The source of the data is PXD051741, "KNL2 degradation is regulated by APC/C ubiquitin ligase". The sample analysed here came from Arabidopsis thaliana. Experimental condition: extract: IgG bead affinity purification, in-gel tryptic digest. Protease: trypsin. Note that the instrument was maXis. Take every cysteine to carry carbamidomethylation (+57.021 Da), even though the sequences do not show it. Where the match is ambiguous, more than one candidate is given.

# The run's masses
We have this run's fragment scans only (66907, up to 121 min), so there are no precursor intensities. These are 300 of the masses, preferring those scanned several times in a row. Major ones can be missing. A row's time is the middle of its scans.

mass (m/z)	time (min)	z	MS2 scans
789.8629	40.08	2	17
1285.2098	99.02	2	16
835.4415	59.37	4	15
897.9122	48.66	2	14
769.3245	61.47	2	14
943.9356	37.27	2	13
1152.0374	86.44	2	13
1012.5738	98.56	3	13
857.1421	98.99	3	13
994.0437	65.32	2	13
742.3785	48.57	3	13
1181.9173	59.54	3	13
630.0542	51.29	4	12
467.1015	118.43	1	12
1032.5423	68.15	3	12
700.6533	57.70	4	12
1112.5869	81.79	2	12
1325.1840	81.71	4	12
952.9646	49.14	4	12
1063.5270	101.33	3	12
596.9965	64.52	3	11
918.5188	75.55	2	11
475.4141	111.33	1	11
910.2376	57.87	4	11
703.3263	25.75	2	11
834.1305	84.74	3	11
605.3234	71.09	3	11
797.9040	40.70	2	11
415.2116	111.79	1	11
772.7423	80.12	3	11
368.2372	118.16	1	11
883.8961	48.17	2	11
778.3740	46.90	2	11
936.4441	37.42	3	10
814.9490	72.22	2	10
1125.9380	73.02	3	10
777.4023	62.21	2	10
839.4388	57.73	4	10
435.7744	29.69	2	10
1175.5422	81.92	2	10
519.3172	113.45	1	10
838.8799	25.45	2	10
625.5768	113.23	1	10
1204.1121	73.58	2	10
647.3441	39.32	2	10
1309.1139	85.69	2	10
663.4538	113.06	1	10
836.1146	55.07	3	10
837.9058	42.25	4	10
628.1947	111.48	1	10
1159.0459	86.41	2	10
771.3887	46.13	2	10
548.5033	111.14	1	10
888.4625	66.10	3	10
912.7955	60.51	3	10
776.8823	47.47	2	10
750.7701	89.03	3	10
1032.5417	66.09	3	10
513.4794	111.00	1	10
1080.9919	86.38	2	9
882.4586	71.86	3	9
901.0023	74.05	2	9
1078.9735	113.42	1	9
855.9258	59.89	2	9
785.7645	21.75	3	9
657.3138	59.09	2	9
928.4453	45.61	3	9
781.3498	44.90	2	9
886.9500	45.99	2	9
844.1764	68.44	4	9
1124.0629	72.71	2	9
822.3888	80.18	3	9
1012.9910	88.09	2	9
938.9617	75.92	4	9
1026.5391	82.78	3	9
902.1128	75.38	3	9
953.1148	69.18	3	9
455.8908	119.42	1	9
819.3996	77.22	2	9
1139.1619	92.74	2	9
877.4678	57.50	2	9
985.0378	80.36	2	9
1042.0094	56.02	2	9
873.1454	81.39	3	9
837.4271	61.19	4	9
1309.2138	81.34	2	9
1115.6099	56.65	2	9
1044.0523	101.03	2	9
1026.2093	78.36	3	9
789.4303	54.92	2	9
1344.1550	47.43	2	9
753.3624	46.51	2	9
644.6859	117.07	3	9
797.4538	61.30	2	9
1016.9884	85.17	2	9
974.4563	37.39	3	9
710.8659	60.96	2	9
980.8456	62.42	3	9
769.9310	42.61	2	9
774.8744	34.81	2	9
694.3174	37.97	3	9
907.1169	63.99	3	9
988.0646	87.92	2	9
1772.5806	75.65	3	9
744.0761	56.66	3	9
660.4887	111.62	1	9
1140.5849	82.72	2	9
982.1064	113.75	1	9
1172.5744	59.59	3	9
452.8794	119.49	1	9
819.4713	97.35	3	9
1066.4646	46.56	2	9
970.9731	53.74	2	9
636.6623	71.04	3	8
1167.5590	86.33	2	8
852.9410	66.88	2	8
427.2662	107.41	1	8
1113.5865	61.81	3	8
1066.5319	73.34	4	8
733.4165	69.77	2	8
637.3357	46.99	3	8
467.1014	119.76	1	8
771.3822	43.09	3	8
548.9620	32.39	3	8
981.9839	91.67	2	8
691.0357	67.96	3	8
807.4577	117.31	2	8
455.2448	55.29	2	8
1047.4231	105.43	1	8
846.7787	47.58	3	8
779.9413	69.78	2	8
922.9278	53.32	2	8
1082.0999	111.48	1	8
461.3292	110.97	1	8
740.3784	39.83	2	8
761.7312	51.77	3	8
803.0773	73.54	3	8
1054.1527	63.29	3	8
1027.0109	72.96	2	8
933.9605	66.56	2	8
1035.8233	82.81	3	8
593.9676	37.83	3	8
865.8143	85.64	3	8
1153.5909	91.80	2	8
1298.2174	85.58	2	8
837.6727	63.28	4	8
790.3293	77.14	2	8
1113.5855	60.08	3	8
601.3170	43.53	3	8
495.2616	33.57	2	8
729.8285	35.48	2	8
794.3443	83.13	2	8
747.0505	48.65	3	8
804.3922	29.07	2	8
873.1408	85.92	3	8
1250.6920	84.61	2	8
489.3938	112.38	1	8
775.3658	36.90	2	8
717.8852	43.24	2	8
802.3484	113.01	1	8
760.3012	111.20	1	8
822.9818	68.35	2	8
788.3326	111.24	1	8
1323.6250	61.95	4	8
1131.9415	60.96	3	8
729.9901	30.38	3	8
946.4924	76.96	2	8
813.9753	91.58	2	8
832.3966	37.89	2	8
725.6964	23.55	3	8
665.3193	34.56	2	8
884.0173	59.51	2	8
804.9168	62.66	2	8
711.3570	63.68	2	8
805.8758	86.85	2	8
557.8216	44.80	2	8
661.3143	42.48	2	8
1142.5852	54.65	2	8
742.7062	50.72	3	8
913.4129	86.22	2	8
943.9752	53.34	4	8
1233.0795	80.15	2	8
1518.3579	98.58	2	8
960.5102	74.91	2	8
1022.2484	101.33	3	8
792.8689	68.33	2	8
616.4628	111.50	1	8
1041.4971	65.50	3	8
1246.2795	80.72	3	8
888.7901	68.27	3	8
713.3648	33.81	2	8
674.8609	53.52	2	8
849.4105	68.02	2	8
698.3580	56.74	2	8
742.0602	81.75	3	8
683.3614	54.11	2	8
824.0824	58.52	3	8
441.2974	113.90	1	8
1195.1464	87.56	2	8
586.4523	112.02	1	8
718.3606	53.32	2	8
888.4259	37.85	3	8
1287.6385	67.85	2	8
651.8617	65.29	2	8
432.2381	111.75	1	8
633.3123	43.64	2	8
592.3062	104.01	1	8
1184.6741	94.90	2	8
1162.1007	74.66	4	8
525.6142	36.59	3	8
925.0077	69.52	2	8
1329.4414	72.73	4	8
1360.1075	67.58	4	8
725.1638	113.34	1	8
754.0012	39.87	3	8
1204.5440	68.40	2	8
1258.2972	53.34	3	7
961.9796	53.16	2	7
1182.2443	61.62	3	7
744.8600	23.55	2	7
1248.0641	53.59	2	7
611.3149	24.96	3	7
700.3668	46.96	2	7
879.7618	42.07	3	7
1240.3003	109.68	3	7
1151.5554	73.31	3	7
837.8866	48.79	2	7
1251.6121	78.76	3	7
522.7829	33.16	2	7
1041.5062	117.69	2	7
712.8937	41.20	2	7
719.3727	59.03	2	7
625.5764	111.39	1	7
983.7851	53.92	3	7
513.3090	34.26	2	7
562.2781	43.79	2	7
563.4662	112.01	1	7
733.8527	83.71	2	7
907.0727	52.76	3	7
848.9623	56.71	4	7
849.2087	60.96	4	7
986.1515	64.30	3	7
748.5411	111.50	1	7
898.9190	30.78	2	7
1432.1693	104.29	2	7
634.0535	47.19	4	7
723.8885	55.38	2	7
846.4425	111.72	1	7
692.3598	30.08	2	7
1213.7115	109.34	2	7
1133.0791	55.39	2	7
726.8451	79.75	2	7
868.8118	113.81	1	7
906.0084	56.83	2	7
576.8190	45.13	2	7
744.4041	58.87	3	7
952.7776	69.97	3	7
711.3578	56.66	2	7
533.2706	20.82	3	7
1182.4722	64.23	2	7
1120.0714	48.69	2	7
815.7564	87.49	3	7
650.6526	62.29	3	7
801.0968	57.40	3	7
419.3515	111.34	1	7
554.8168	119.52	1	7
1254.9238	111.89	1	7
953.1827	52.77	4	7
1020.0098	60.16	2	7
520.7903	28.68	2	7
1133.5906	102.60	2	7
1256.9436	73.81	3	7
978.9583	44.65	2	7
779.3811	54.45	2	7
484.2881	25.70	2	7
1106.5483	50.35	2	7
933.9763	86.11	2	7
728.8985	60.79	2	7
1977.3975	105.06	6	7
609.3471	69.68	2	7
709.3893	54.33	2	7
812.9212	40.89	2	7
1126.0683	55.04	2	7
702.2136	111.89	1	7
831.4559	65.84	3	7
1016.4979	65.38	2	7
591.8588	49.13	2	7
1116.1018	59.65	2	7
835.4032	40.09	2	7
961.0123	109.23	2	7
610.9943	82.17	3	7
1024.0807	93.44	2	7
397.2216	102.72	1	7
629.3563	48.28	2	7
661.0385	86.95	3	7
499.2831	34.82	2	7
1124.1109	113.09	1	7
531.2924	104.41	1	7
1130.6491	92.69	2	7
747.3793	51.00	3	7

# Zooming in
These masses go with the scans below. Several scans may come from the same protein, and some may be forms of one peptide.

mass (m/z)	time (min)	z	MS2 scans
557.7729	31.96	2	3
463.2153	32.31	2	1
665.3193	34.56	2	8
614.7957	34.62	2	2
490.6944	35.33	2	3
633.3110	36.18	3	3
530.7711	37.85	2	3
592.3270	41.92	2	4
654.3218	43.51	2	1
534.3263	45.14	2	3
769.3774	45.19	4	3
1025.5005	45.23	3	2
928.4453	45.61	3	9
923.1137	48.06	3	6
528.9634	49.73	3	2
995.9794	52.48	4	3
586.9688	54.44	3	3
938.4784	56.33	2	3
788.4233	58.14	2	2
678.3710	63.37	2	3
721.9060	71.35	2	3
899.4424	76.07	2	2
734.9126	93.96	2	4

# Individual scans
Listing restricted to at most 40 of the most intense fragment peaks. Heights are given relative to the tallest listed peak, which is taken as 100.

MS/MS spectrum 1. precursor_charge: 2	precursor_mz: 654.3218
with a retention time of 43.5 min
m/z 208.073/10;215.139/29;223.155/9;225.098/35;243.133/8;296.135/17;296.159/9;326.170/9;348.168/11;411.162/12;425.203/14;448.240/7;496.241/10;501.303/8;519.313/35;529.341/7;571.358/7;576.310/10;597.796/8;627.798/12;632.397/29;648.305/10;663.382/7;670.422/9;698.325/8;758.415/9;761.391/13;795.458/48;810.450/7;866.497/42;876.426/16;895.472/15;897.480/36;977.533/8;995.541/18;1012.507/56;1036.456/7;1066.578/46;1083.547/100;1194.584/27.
Fragment assignments: y5 at 663.382; y6 +F at 810.450; y7 +S at 897.480; y8 +N[Deamidated] at 1012.507; y9 +A at 1083.547; b2 +SH at 225.098; b3 +A at 296.135; b4 +N[Deamidated] at 411.162
Best match: SHAN[Deamidated]SFVEFLR
Match probability: 99%

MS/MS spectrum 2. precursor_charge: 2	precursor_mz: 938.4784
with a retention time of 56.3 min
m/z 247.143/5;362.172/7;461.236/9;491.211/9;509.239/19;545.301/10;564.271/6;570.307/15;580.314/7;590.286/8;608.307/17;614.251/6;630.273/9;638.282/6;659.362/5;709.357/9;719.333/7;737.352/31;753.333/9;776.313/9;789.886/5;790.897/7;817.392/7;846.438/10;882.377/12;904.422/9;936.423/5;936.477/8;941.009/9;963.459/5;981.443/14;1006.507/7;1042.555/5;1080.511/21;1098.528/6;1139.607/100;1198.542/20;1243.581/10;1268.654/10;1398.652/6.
Fragment assignments: y9 at 846.438; y11 +PV at 1042.555; y12 +P at 1139.607; y12^2+ at 570.307; y13 +E at 1268.654; b2 +FV at 247.143; b4 +FD at 509.239; b5 +V at 608.307; b6 +E at 737.352; b6-18 at 719.333; a5 at 580.314; a6 at 709.357; VFD internal at 362.172; FDVE internal at 491.211
Best match: FVFDVEPPVGEATVGGQK
Match probability: 90%

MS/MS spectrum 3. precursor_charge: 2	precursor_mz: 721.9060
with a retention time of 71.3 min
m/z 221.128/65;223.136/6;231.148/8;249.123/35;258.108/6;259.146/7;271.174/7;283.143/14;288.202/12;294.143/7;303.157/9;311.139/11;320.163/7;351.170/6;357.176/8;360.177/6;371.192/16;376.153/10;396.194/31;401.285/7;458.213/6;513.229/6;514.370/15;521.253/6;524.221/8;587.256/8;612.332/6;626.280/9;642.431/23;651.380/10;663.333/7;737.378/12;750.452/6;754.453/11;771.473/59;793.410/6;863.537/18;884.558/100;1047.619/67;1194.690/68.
Fragment assignments: y2 +LR at 288.202; y3 +I at 401.285; y4 +L at 514.370; y5 +Q at 642.431; y6 +E at 771.473; y7 +L at 884.558; y8 +Y at 1047.619; y9 +F at 1194.690; b2 +TF at 249.123; b3 +F at 396.194; y2-17 at 271.174; y6-17 at 754.453; a2 at 221.128; EQ internal at 258.108; FY-28 internal at 283.143; FY internal at 311.139; LEQ internal at 371.192
Best match: TFFYLEQLILR
Match probability: 99%

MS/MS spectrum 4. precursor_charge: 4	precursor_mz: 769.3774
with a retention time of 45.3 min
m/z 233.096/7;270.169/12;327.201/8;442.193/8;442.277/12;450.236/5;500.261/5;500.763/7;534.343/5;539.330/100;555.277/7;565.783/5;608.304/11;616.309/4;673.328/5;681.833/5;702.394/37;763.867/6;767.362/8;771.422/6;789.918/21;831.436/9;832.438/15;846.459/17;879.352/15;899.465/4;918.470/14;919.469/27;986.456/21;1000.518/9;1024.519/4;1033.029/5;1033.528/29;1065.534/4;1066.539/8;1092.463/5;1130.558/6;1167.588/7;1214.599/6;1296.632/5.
Fragment assignments: y7 at 879.352; y9 +NV at 1092.463; b5 at 534.343; b15^2+ at 789.918; b16^2+ +I at 846.459
Best match: LGHILKPGDQALGYDIYGANVNDNEMEK
Match probability: 60%
Alternative assignments: something else, probability 40%

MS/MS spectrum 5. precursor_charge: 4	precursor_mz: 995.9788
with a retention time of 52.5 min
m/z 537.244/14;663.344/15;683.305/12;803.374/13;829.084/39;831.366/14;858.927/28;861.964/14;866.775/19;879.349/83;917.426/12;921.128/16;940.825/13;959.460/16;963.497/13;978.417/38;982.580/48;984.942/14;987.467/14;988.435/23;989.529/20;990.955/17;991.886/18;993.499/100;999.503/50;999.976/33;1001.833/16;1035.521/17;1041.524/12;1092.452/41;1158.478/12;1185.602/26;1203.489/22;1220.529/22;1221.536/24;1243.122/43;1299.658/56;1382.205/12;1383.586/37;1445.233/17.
Fragment assignments: y7 at 879.349; y8 +V at 978.417; y9 +N at 1092.452; y11 +GA at 1220.529; y12 +Y at 1383.586; b15^2+ at 861.964; b21^2+ at 1185.602; b22^2+ +D at 1243.122; b22^3+ at 829.084; b23^2+ +I at 1299.658; b23^3+ at 866.775; b24^3+ +Y at 921.128; b26^2+ +GA at 1445.233; b27^3+ +N at 1001.833; y11-17 at 1203.489; y11 isotope at 1221.536
Best match: MFYVQTHLGHILKPGDQALGYDIYGANVNDNEMEK
Match probability: 60%
Alternative assignments: something else, probability 40%

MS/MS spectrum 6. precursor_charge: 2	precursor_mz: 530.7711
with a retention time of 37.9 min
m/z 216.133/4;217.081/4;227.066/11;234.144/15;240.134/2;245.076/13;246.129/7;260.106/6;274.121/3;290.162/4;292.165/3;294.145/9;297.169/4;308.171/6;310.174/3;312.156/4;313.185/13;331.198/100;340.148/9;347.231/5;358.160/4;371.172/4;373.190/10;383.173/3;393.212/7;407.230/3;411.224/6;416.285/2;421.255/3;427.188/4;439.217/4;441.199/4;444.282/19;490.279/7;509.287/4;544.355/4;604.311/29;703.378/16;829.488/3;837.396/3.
Fragment assignments: y2 +SK at 234.144; y3 +P at 331.198; y4 +L at 444.282; y5 +C at 604.311; y6 +V at 703.378; b2 +ED at 245.076; b3 +L at 358.160; y2-18 at 216.133; y3-18 at 313.185; y5-17^2+ at 294.145; b2-18 at 227.066; b3-18 at 340.148; b4-18 at 439.217; a2 at 217.081; CL-28 internal at 246.129; VC internal at 260.106; CL internal at 274.121; CLP internal at 371.172; LVC internal at 373.190
Best match: EDLVCLPSK
Match probability: 99%

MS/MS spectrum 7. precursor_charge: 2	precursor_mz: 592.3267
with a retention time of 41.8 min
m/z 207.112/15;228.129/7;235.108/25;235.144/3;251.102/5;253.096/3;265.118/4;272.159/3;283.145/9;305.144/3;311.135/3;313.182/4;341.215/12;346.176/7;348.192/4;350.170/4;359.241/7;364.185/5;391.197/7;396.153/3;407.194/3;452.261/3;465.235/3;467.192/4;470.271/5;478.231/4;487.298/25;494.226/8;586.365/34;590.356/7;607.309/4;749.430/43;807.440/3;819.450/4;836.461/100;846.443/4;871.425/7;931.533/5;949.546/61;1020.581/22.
Fragment assignments: y3 +IAR at 359.241; y4 +Q at 487.298; y5 +V at 586.365; y6 +Y at 749.430; y7 +S at 836.461; y8 +L at 949.546; y9 +A at 1020.581; b2 +YA at 235.108; b3 +L at 348.192; y4-17 at 470.271; y8-18 at 931.533; a2 at 207.112; SY internal at 251.102; ALS internal at 272.159; VQI internal at 341.215; LSY-18 internal at 346.176; SYV internal at 350.170; LSY internal at 364.185; YVQ internal at 391.197; SYVQ internal at 478.231
Best match: YALSYVQIAR
Match probability: 99%

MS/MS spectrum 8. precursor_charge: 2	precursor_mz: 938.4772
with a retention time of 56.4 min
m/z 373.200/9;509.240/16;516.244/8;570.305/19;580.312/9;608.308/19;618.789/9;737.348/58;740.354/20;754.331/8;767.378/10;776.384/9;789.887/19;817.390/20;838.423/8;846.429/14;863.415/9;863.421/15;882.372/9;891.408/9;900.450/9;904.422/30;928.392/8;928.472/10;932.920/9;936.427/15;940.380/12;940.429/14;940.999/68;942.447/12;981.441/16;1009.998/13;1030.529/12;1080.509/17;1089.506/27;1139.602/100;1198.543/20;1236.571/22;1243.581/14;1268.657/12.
Same precursor as scan 2 and at about the same time. Shared peaks include scan 2's b4, b5, b6, y9, y12, y12^2+ and y13.
Fragment assignments: y9 at 846.429; y12 +PPV at 1139.602; y12^2+ at 570.305; y13 +E at 1268.657; b4 at 509.240; b5 +V at 608.308; b6 +E at 737.348; b9 +PPV at 1030.529; y10-17 at 928.472; a5 at 580.312
Best match: FVFDVEPPVGEATVGGQK
Match probability: 60%
Alternative assignments: something else, probability 40%

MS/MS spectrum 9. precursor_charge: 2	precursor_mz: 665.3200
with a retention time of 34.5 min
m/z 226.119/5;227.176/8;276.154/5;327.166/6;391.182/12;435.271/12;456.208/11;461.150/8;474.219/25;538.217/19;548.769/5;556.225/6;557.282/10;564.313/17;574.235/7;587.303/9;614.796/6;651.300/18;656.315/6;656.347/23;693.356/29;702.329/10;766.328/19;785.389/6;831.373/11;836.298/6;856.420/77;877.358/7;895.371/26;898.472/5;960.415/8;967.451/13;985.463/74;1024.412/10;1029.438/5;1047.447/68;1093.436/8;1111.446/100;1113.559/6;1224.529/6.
Fragment assignments: y3 +FLR at 435.271; y4 +E at 564.313; y5 +E at 693.356; y6 +Y at 856.420; y7 +E at 985.463; y8 +K at 1113.559; y8^2+ at 557.282; y9^2+ +D at 614.796; b4 at 474.219; b6 +YE at 766.328; b7 +E at 895.371; y7-18 at 967.451; y8-17^2+ at 548.769; b3-18 at 327.166; b4-18 at 456.208; b7-18 at 877.358; precursor-18^2+ at 656.315
Best match: TDKEYEEFLR
Match probability: 99%

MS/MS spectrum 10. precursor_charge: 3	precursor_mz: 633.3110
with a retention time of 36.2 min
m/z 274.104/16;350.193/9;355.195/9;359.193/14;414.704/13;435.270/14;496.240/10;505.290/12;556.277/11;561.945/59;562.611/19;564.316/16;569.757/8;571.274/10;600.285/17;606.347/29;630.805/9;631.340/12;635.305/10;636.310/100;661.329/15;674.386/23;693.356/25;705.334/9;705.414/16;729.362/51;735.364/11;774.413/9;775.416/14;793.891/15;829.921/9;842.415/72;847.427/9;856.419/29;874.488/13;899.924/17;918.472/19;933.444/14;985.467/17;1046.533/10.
Against scan 9, this peptide measures about 568.29 Da heavier. Shared peaks include that scan's y3, y4, y5, y6 and y7.
Fragment assignments: y3 +FLR at 435.270; y4 +E at 564.316; y5 +E at 693.356; y6 +Y at 856.419; y7 +E at 985.467; y11^2+ at 729.362; y12^2+ +E at 793.891; y13^2+ +P at 842.415; y13^3+ at 561.945; y14^2+ +D at 899.924; y14^3+ at 600.285; PEK internal at 355.195; EKT internal at 359.193; PEKTD internal at 571.274
Best match: VDPEKTDKEYEEFLR
Match probability: 99%

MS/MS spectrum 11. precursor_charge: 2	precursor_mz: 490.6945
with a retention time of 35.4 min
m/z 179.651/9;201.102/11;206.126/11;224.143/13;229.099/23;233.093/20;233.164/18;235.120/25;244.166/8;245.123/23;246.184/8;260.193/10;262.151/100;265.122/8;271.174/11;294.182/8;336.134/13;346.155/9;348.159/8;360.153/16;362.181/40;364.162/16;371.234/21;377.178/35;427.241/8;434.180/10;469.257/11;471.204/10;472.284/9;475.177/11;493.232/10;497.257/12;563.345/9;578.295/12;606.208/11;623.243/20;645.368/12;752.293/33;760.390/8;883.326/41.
Fragment assignments: y2 +SR at 262.151; y3 +D at 377.178; y5 +MD at 623.243; y6 +E at 752.293; y7 +M at 883.326; b2 +PM at 229.099; y2-17 at 245.123; y3-17 at 360.153; y4-17 at 475.177; a2 at 201.102
Best match: PMEMDDSR
Match probability: 99%

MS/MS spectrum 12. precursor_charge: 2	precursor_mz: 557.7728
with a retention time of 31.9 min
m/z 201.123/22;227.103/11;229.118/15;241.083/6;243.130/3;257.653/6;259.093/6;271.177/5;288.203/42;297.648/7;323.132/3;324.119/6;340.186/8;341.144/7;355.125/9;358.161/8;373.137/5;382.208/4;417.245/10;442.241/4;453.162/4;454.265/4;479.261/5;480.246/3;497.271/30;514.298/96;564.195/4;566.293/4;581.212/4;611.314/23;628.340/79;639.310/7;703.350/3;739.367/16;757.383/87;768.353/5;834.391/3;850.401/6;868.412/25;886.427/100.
Fragment assignments: y2 +LR at 288.203; y3 +E at 417.245; y4 +P at 514.298; y4^2+ at 257.653; y5 +N at 628.340; y6 +E at 757.383; y7 +E at 886.427; b2 +DL at 229.118; b3 +E at 358.161; y2-17 at 271.177; y4-17 at 497.271; y5-17 at 611.314; y6-18 at 739.367; y7-18 at 868.412; a2 at 201.123; PE internal at 227.103; EE-18 internal at 241.083; EE internal at 259.093; ENP-18 internal at 323.132; PEL internal at 340.186; ENP internal at 341.144; EEN-18 internal at 355.125; EEN internal at 373.137
Best match: DLEENPELR
Match probability: 99%

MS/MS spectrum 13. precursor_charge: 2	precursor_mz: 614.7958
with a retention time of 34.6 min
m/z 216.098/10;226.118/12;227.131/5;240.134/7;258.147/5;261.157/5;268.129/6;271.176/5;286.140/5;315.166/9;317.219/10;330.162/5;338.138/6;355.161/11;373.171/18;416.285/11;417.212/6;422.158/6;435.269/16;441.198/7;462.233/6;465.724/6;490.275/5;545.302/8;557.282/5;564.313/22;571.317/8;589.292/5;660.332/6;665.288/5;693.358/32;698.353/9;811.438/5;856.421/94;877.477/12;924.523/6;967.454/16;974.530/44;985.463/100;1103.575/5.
Against scan 9, this peptide measures about 101.05 Da lighter. Recurring here: that scan's y3, y4, y5, y6, y7 and y8^2+. Moved by the same mass: that scan's b4 to 373.171 (b3 here).
Fragment assignments: y3 +FLR at 435.269; y4 +E at 564.313; y5 +E at 693.358; y6 +Y at 856.421; y7 +E at 985.463; y8^2+ +K at 557.282; b3 +DKE at 373.171; y2-17 at 271.176; y7-18 at 967.454; b2-18 at 226.118; b3-18 at 355.161; KE-18 internal at 240.134; KE internal at 258.147; EYE internal at 422.158
Best match: DKEYEEFLR
Match probability: 99%

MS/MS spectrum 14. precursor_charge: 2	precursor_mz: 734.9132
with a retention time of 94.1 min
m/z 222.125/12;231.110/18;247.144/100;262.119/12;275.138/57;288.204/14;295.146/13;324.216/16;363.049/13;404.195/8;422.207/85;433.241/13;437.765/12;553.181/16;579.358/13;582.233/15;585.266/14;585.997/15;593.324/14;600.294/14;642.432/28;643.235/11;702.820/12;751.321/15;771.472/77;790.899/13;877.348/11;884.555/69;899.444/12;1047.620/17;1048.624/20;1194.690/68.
Against scan 3, this peptide measures about 26.01 Da heavier. Shared peaks include that scan's y2, y5, y6, y7, y8 and y9. Moved by the same mass: scan 3's b2 to 275.138, b3 to 422.207.
Fragment assignments: y2 +LR at 288.204; y5 +QLI at 642.432; y6 +E at 771.472; y7 +L at 884.555; y8 +Y at 1047.620; y9 +F at 1194.690; b2 +[Delta:H(2)C(2)]-TF at 275.138; b3 +F at 422.207; b4 +Y at 585.266; b3-18 at 404.195; a2 at 247.144; FF internal at 295.146; y8 isotope at 1048.624
Best match: [Delta:H(2)C(2)]-TFFYLEQLILR
Match probability: 70%
Alternative assignments: something else, probability 30%

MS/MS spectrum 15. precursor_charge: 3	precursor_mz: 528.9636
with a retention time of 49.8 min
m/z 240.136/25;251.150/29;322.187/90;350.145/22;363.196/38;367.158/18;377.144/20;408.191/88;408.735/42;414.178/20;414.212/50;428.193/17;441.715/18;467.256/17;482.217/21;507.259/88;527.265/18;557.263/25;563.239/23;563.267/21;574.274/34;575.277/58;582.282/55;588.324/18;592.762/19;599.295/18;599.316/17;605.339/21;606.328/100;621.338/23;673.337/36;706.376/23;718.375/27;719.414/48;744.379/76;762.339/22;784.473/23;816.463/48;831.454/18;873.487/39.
Fragment assignments: y3 +CTK at 408.191; y4 +V at 507.259; y5 +V at 606.328; y6 +L at 719.414; y7 +P at 816.463; y7^2+ at 408.735; y8 +G at 873.487; b7 at 599.316; y5-18 at 588.324; b3-18 at 240.136; b6-18 at 467.256; b7-17 at 582.282
Best match: VASGLGNLGPLVVCTK
Match probability: 90%

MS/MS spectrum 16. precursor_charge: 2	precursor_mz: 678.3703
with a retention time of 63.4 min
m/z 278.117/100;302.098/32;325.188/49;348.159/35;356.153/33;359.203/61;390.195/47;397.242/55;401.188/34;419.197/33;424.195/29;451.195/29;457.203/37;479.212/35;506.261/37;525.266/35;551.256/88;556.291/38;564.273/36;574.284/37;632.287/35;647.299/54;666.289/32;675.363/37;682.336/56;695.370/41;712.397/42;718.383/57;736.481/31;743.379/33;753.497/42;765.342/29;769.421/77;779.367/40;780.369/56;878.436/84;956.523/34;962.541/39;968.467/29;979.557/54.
Fragment assignments: y2 +VC at 278.117; b8 at 712.397; b9 +G at 769.421; b11 +PL at 979.557; b8-17 at 695.370; b11-17 at 962.541
Best match: VASGLGNLGPLVVC
Match probability: 80%
Alternative assignments: something else, probability 20%

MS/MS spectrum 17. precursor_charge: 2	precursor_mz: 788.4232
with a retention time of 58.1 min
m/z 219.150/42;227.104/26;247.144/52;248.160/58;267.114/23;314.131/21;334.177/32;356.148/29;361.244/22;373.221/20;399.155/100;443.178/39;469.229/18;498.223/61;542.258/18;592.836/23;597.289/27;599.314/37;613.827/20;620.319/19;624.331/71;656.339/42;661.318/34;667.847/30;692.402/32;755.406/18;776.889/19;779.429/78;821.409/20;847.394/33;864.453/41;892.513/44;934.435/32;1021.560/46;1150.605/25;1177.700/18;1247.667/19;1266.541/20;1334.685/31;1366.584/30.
Fragment assignments: no assignments
Best match: unidentified

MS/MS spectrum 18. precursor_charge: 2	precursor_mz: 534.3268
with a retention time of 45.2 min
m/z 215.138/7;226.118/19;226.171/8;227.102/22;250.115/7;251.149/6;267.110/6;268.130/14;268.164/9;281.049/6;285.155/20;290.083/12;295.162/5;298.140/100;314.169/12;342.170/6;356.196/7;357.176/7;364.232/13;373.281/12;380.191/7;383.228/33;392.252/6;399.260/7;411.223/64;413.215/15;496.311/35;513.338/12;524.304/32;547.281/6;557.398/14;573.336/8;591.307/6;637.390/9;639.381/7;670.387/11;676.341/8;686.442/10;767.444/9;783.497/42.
Fragment assignments: y3 +LIK at 373.281; y5 +AI at 557.398; y6 +E at 686.442; y7 +P at 783.497; y7^2+ at 392.252; b3 +NGL at 285.155; b3-17 at 268.130
Best match: NGLPEAILIK
Match probability: 90%

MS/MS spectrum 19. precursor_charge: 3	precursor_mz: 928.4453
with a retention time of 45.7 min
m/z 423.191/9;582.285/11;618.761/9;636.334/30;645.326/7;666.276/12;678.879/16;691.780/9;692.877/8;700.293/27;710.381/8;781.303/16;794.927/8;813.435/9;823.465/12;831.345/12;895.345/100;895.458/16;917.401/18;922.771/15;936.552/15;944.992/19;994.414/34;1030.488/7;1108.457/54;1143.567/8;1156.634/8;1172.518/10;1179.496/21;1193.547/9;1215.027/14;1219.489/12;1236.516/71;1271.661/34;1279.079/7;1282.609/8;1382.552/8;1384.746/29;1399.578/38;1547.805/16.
Fragment assignments: y3 +M[Oxidation]EK at 423.191; y5 +NE at 666.276; y6 +D at 781.303; y7 +N at 895.345; y8 +V at 994.414; y9 +N at 1108.457; y10 +A at 1179.496; y11 +G at 1236.516; y11^2+ at 618.761; y12 +Y at 1399.578; y12^2+ at 700.293; y22^2+ at 1215.027; y23^2+ +K at 1279.079; b8 at 823.465; b9 +L at 936.552; b11 +GY at 1156.634; b12 +D at 1271.661; b12^2+ at 636.334; b13 +I at 1384.746; b13^2+ at 692.877; b14 +Y at 1547.805; b17^2+ +GAN at 895.458; b18^2+ +V at 944.992; y7-64 at 831.345; y11-64 at 1172.518; y11-17 at 1219.489; y12-17 at 1382.552; y12-17^2+ at 691.780; precursor-17^3+ at 922.771; PGDQAL internal at 582.285
Best match: ILKPGDQALGYDIYGANVNDNEM[Oxidation]EK
Match probability: 99%

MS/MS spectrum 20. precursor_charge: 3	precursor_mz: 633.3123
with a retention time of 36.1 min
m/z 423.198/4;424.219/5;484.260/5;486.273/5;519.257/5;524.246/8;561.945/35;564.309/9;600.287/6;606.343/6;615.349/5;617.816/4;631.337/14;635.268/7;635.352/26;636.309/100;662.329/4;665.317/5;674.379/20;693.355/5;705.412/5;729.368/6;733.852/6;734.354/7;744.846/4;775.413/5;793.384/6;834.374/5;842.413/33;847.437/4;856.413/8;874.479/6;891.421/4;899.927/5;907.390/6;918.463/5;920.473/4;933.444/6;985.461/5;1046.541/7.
Same precursor as scan 10 and at about the same time. The peaks in common include that scan's y5, y6, y7, y11^2+, y13^2+, y13^3+, y14^2+ and y14^3+.
Fragment assignments: y4 at 564.309; y5 +E at 693.355; y6 +Y at 856.413; y7 +E at 985.461; y10^2+ +TDK at 665.317; y11^2+ +K at 729.368; y13^2+ +PE at 842.413; y13^3+ at 561.945; y14^2+ +D at 899.927; y14^3+ at 600.287; y14-17^2+ at 891.421
Best match: VDPEKTDKEYEEFLR
Match probability: 99%

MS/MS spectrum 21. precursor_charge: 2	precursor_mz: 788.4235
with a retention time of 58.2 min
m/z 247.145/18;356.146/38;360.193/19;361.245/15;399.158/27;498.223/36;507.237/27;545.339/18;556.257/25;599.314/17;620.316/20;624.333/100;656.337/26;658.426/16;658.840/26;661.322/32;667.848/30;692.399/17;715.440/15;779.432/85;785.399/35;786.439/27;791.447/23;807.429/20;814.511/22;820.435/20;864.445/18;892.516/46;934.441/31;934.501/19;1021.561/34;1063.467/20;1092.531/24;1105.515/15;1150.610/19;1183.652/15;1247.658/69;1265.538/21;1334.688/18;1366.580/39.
Fragment assignments: no assignments
Best match: none found

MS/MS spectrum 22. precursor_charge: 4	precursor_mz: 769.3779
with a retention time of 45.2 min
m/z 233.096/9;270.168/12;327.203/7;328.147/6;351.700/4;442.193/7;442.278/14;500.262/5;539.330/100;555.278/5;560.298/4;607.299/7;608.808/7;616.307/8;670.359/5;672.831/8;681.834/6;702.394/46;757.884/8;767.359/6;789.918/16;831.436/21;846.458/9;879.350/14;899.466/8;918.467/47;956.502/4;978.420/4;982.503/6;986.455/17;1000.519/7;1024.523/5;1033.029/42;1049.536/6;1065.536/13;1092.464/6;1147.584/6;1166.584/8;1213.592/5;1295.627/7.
Fragment assignments: y7 at 879.350; y8 +V at 978.420; y9 +N at 1092.464; b15^2+ at 789.918; b16^2+ +I at 846.458; b18^2+ +YG at 956.502
Best match: LGHILKPGDQALGYDIYGANVNDNEMEK
Match probability: 60%
Alternative assignments: something else, probability 40%

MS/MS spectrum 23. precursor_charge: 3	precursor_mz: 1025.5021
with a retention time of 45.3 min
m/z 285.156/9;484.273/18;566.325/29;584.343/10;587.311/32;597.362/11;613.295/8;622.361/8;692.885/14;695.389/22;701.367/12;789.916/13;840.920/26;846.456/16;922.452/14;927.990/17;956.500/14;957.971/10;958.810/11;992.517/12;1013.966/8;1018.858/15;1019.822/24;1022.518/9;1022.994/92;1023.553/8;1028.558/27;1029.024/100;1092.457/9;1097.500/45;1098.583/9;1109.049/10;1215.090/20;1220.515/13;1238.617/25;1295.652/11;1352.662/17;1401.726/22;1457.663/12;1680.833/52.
Fragment assignments: y9 at 1092.457; y11 +GA at 1220.515; b12^2+ at 622.361; b15^2+ +GYD at 789.916; b16^2+ +I at 846.456; b17^2+ +Y at 927.990; b18^2+ +G at 956.500; b21^2+ +ANV at 1098.583; precursor-17^3+ at 1019.822
Best match: LGHILKPGDQALGYDIYGANVNDNEMEK
Match probability: 90%

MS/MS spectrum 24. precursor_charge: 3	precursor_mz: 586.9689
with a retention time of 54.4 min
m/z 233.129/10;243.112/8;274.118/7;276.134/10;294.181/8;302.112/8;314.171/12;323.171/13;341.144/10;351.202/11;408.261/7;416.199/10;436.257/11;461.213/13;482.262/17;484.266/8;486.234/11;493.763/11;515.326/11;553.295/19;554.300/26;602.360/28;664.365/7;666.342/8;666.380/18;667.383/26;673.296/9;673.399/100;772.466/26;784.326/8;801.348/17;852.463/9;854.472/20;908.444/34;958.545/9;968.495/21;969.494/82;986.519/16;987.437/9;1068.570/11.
Fragment assignments: y4 at 515.326; y5 +S at 602.360; y6 +A at 673.399; y7 +V at 772.466; y8 +W at 958.545; b2 +FQ at 276.134; b4 +AN at 461.213; b6 +PD at 673.296; b7 +Q at 801.348; b8 +W at 987.437; b7-17 at 784.326; PDQ internal at 341.144
Best match: FQANPDQWVASVQLR
Match probability: 99%

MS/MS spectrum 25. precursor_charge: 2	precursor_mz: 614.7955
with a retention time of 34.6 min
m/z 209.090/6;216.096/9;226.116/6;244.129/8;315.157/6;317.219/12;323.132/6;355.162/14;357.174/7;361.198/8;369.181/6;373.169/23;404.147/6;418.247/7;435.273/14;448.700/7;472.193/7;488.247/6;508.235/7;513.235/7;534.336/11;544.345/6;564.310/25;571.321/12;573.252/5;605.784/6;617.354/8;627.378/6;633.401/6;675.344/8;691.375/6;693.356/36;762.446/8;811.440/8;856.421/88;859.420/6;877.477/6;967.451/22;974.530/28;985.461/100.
The same precursor as scan 13 and at about the same time. Recurring here: scan 13's b3, y3, y4, y5, y6 and y7.
Fragment assignments: y3 +FLR at 435.273; y4 +E at 564.310; y5 +E at 693.356; y6 +Y at 856.421; y7 +E at 985.461; b2 +DK at 244.129; b3 +E at 373.169; y3-17 at 418.247; y5-18 at 675.344; y7-18 at 967.451; b2-18 at 226.116; b3-18 at 355.162; precursor-18^2+ at 605.784
Best match: DKEYEEFLR
Match probability: 99%

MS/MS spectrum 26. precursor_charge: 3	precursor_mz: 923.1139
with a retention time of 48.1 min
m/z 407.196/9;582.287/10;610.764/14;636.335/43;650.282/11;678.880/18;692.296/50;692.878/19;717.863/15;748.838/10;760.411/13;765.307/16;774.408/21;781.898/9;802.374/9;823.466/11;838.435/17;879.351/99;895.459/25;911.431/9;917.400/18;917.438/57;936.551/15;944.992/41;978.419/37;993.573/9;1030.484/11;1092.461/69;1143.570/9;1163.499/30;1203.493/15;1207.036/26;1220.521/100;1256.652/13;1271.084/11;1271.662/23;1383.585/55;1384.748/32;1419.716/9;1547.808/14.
Compared with scan 19, the neutral mass is about 15.99 Da lighter. Shared peaks include that scan's b9, b12, b12^2+, b13, b13^2+, b14, b17^2+ and b18^2+. Moved by the same mass: that scan's y3 to 407.196, y5 to 650.282, y6 to 765.307, y7 to 879.351, y8 to 978.419.
Fragment assignments: y3 +MEK at 407.196; y5 +NE at 650.282; y6 +D at 765.307; y7 +N at 879.351; y8 +V at 978.419; y9 +N at 1092.461; y10 +A at 1163.499; y11 +G at 1220.521; y11^2+ at 610.764; y12 +Y at 1383.585; y12^2+ at 692.296; y13^2+ +I at 748.838; y22^2+ at 1207.036; y23^2+ +K at 1271.084; b8 at 823.466; b9 +L at 936.551; b10 +G at 993.573; b12 +YD at 1271.662; b12^2+ at 636.335; b13 +I at 1384.748; b13^2+ at 692.878; b14 +Y at 1547.808; b14^2+ at 774.408; b16^2+ +GA at 838.435; b17^2+ +N at 895.459; b18^2+ +V at 944.992; y11-17 at 1203.493; precursor-17^3+ at 917.438; PGDQAL internal at 582.287
Best match: ILKPGDQALGYDIYGANVNDNEMEK
Match probability: 99%

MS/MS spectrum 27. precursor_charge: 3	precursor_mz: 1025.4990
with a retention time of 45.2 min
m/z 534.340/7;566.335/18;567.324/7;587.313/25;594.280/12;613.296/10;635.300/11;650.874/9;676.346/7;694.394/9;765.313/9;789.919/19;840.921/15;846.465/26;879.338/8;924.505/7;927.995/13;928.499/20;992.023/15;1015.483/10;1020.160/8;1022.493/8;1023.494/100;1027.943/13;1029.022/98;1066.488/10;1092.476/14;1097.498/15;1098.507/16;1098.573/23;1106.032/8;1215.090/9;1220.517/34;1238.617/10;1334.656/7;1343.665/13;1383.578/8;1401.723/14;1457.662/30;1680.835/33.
The same precursor as scan 23 and at about the same time. Shared peaks include that scan's b15^2+, b16^2+, b17^2+, b21^2+, y9 and y11.
Fragment assignments: y6 at 765.313; y7 +N at 879.338; y9 +NV at 1092.476; y11 +GA at 1220.517; y12 +Y at 1383.578; b5 at 534.340; b13^2+ at 650.874; b15^2+ +YD at 789.919; b16^2+ +I at 846.465; b17^2+ +Y at 927.995; b19^2+ +GA at 992.023; b21^2+ +NV at 1098.573; b25^2+ at 1334.656; b17^2+ isotope at 928.499
Best match: LGHILKPGDQALGYDIYGANVNDNEMEK
Match probability: 90%

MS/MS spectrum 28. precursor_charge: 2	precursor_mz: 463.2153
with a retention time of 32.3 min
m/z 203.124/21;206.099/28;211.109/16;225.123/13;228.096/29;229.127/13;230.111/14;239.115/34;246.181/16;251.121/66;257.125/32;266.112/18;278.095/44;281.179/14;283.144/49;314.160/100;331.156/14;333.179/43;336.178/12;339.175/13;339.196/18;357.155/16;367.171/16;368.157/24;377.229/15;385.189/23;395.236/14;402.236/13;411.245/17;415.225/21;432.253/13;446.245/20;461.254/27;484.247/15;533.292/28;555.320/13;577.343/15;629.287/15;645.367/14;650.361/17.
Fragment assignments: y2 +TH at 257.125; y3 +Q at 385.189; y4 +V at 484.247; y2-18 at 239.115; y3-18 at 367.171; y3-17 at 368.157; a2 at 251.121
Best match: MFYVQTH
Match probability: 95%

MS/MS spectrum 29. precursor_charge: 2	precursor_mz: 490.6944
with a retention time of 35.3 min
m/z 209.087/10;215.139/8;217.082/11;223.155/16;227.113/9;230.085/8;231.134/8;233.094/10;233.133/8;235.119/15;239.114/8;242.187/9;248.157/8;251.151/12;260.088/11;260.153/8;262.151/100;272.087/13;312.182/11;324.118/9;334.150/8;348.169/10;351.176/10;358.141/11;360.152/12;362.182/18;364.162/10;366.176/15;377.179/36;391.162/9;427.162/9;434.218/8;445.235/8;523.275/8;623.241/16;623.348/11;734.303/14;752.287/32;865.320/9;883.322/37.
The same precursor as scan 11 and at about the same time. The peaks in common include that scan's y2, y3, y5, y6 and y7.
Fragment assignments: y2 +SR at 262.151; y3 +D at 377.179; y5 +MD at 623.241; y6 +E at 752.287; y7 +M at 883.322; b3 +PME at 358.141; y3-17 at 360.152; y7-18 at 865.320
Best match: PMEMDDSR
Match probability: 99%

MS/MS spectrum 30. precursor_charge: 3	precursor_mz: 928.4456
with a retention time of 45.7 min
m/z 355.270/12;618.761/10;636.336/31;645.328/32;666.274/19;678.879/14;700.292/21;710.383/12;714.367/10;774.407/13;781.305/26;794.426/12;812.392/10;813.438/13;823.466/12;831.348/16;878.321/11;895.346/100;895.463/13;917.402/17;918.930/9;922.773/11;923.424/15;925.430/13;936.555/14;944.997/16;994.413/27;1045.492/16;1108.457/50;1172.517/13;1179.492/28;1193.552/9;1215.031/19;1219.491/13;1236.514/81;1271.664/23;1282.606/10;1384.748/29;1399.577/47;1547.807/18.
The same precursor as scan 19 and at about the same time. The peaks in common include that scan's y8, y9, y10, y11, y11^2+, y12, y12^2+ and y22^2+.
Fragment assignments: y5 at 666.274; y6 +D at 781.305; y7 +N at 895.346; y8 +V at 994.413; y9 +N at 1108.457; y10 +A at 1179.492; y11 +G at 1236.514; y11^2+ at 618.761; y12 +Y at 1399.577; y12^2+ at 700.292; y22^2+ at 1215.031; b3 +ILK at 355.270; b8 at 823.466; b9 +L at 936.555; b12 +GYD at 1271.664; b12^2+ at 636.336; b13 +I at 1384.748; b14 +Y at 1547.807; b14^2+ at 774.407; b17^2+ +GAN at 895.463; b18^2+ +V at 944.997; y7-64 at 831.348; y7-17 at 878.321; y11-64 at 1172.517; y11-17 at 1219.491; precursor-17^3+ at 922.773
Best match: ILKPGDQALGYDIYGANVNDNEM[Oxidation]EK
Match probability: 99%

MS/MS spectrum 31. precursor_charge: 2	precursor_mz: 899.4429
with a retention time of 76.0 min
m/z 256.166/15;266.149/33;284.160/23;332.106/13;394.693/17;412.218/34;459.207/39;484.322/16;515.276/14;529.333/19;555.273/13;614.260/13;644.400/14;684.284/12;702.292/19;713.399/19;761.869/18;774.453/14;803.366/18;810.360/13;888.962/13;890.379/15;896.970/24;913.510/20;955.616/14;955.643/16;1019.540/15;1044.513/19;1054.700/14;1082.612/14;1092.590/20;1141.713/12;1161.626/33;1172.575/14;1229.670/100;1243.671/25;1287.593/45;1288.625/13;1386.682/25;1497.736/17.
Fragment assignments: y9 at 1044.513; y10 +Q at 1172.575; y11 +D at 1287.593; y12 +V at 1386.682; b2 +[Acetyl]-IQ at 284.160; b3 +Q at 412.218; b2-18 at 266.149; a2 at 256.166
Best match: [Acetyl]-IQQVDQGIDFFFGNK
Match probability: 35%
Alternative assignments: something else, probability 65%

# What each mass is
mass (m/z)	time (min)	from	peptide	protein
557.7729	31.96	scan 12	DLEENPELR	60S ribosomal export protein NMD3 (A0A7G2EB84)
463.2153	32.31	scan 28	MFYVQTH	60S ribosomal export protein NMD3 (A0A7G2EB84)
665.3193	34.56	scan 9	TDKEYEEFLR	60S ribosomal export protein NMD3 (A0A7G2EB84)
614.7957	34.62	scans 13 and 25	DKEYEEFLR	60S ribosomal export protein NMD3 (A0A7G2EB84)
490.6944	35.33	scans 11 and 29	PMEMDDSR	60S ribosomal export protein NMD3 (A0A7G2EB84)
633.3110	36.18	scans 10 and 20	VDPEKTDKEYEEFLR	60S ribosomal export protein NMD3 (A0A7G2EB84)
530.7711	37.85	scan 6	EDLVCLPSK	60S ribosomal export protein NMD3 (A0A7G2EB84)
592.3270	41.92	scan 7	YALSYVQIAR	60S ribosomal export protein NMD3 (A0A7G2EB84)
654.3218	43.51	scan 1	SHAN[Deamidated]SFVEFLR	60S ribosomal export protein NMD3 (A0A7G2EB84)
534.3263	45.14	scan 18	NGLPEAILIK	60S ribosomal export protein NMD3 (A0A7G2EB84)
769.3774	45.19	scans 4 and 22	LGHILKPGDQALGYDIYGANVNDNEMEK (uncertain)	60S ribosomal export protein NMD3 (A0A7G2EB84), if the peptide is right
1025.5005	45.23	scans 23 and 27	LGHILKPGDQALGYDIYGANVNDNEMEK	60S ribosomal export protein NMD3 (A0A7G2EB84)
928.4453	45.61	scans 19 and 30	ILKPGDQALGYDIYGANVNDNEM[Oxidation]EK	60S ribosomal export protein NMD3 (A0A7G2EB84)
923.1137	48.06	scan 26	ILKPGDQALGYDIYGANVNDNEMEK	60S ribosomal export protein NMD3 (A0A7G2EB84)
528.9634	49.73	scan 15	VASGLGNLGPLVVCTK	60S ribosomal export protein NMD3 (A0A7G2EB84)
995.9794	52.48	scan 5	MFYVQTHLGHILKPGDQALGYDIYGANVNDNEMEK (uncertain)	60S ribosomal export protein NMD3 (A0A7G2EB84), if the peptide is right
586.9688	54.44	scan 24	FQANPDQWVASVQLR	60S ribosomal export protein NMD3 (A0A7G2EB84)
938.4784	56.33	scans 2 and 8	FVFDVEPPVGEATVGGQK	60S ribosomal export protein NMD3 (A0A7G2EB84)
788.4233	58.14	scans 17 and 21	unknown	-
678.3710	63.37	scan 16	VASGLGNLGPLVVC (uncertain)	60S ribosomal export protein NMD3 (A0A7G2EB84), if the peptide is right
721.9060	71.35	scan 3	TFFYLEQLILR	60S ribosomal export protein NMD3 (A0A7G2EB84)
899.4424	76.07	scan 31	[Acetyl]-IQQVDQGIDFFFGNK (only a guess)	60S ribosomal export protein NMD3 (A0A7G2EB84), if the peptide is right
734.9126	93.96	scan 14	[Delta:H(2)C(2)]-TFFYLEQLILR (uncertain)	60S ribosomal export protein NMD3 (A0A7G2EB84), if the peptide is right

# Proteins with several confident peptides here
- Scans 1, 2, 3, 6, 7, 9, 10, 11, 12, 13, 15, 18, 19, 20, 23, 24, 25, 26, 27, 28, 29 and 30: 16 peptides of 60S ribosomal export protein NMD3 (AT9943_LOCUS6298, A0A7G2EB84). These scans cover residues 271-285, 293-303, 328-338, 377-401, 442-469, 476-510, 517-526, 549-556 and 559-582 of its 637 residues. Scans 4, 5, 8, 14, 16, 22 and 31 may belong here too.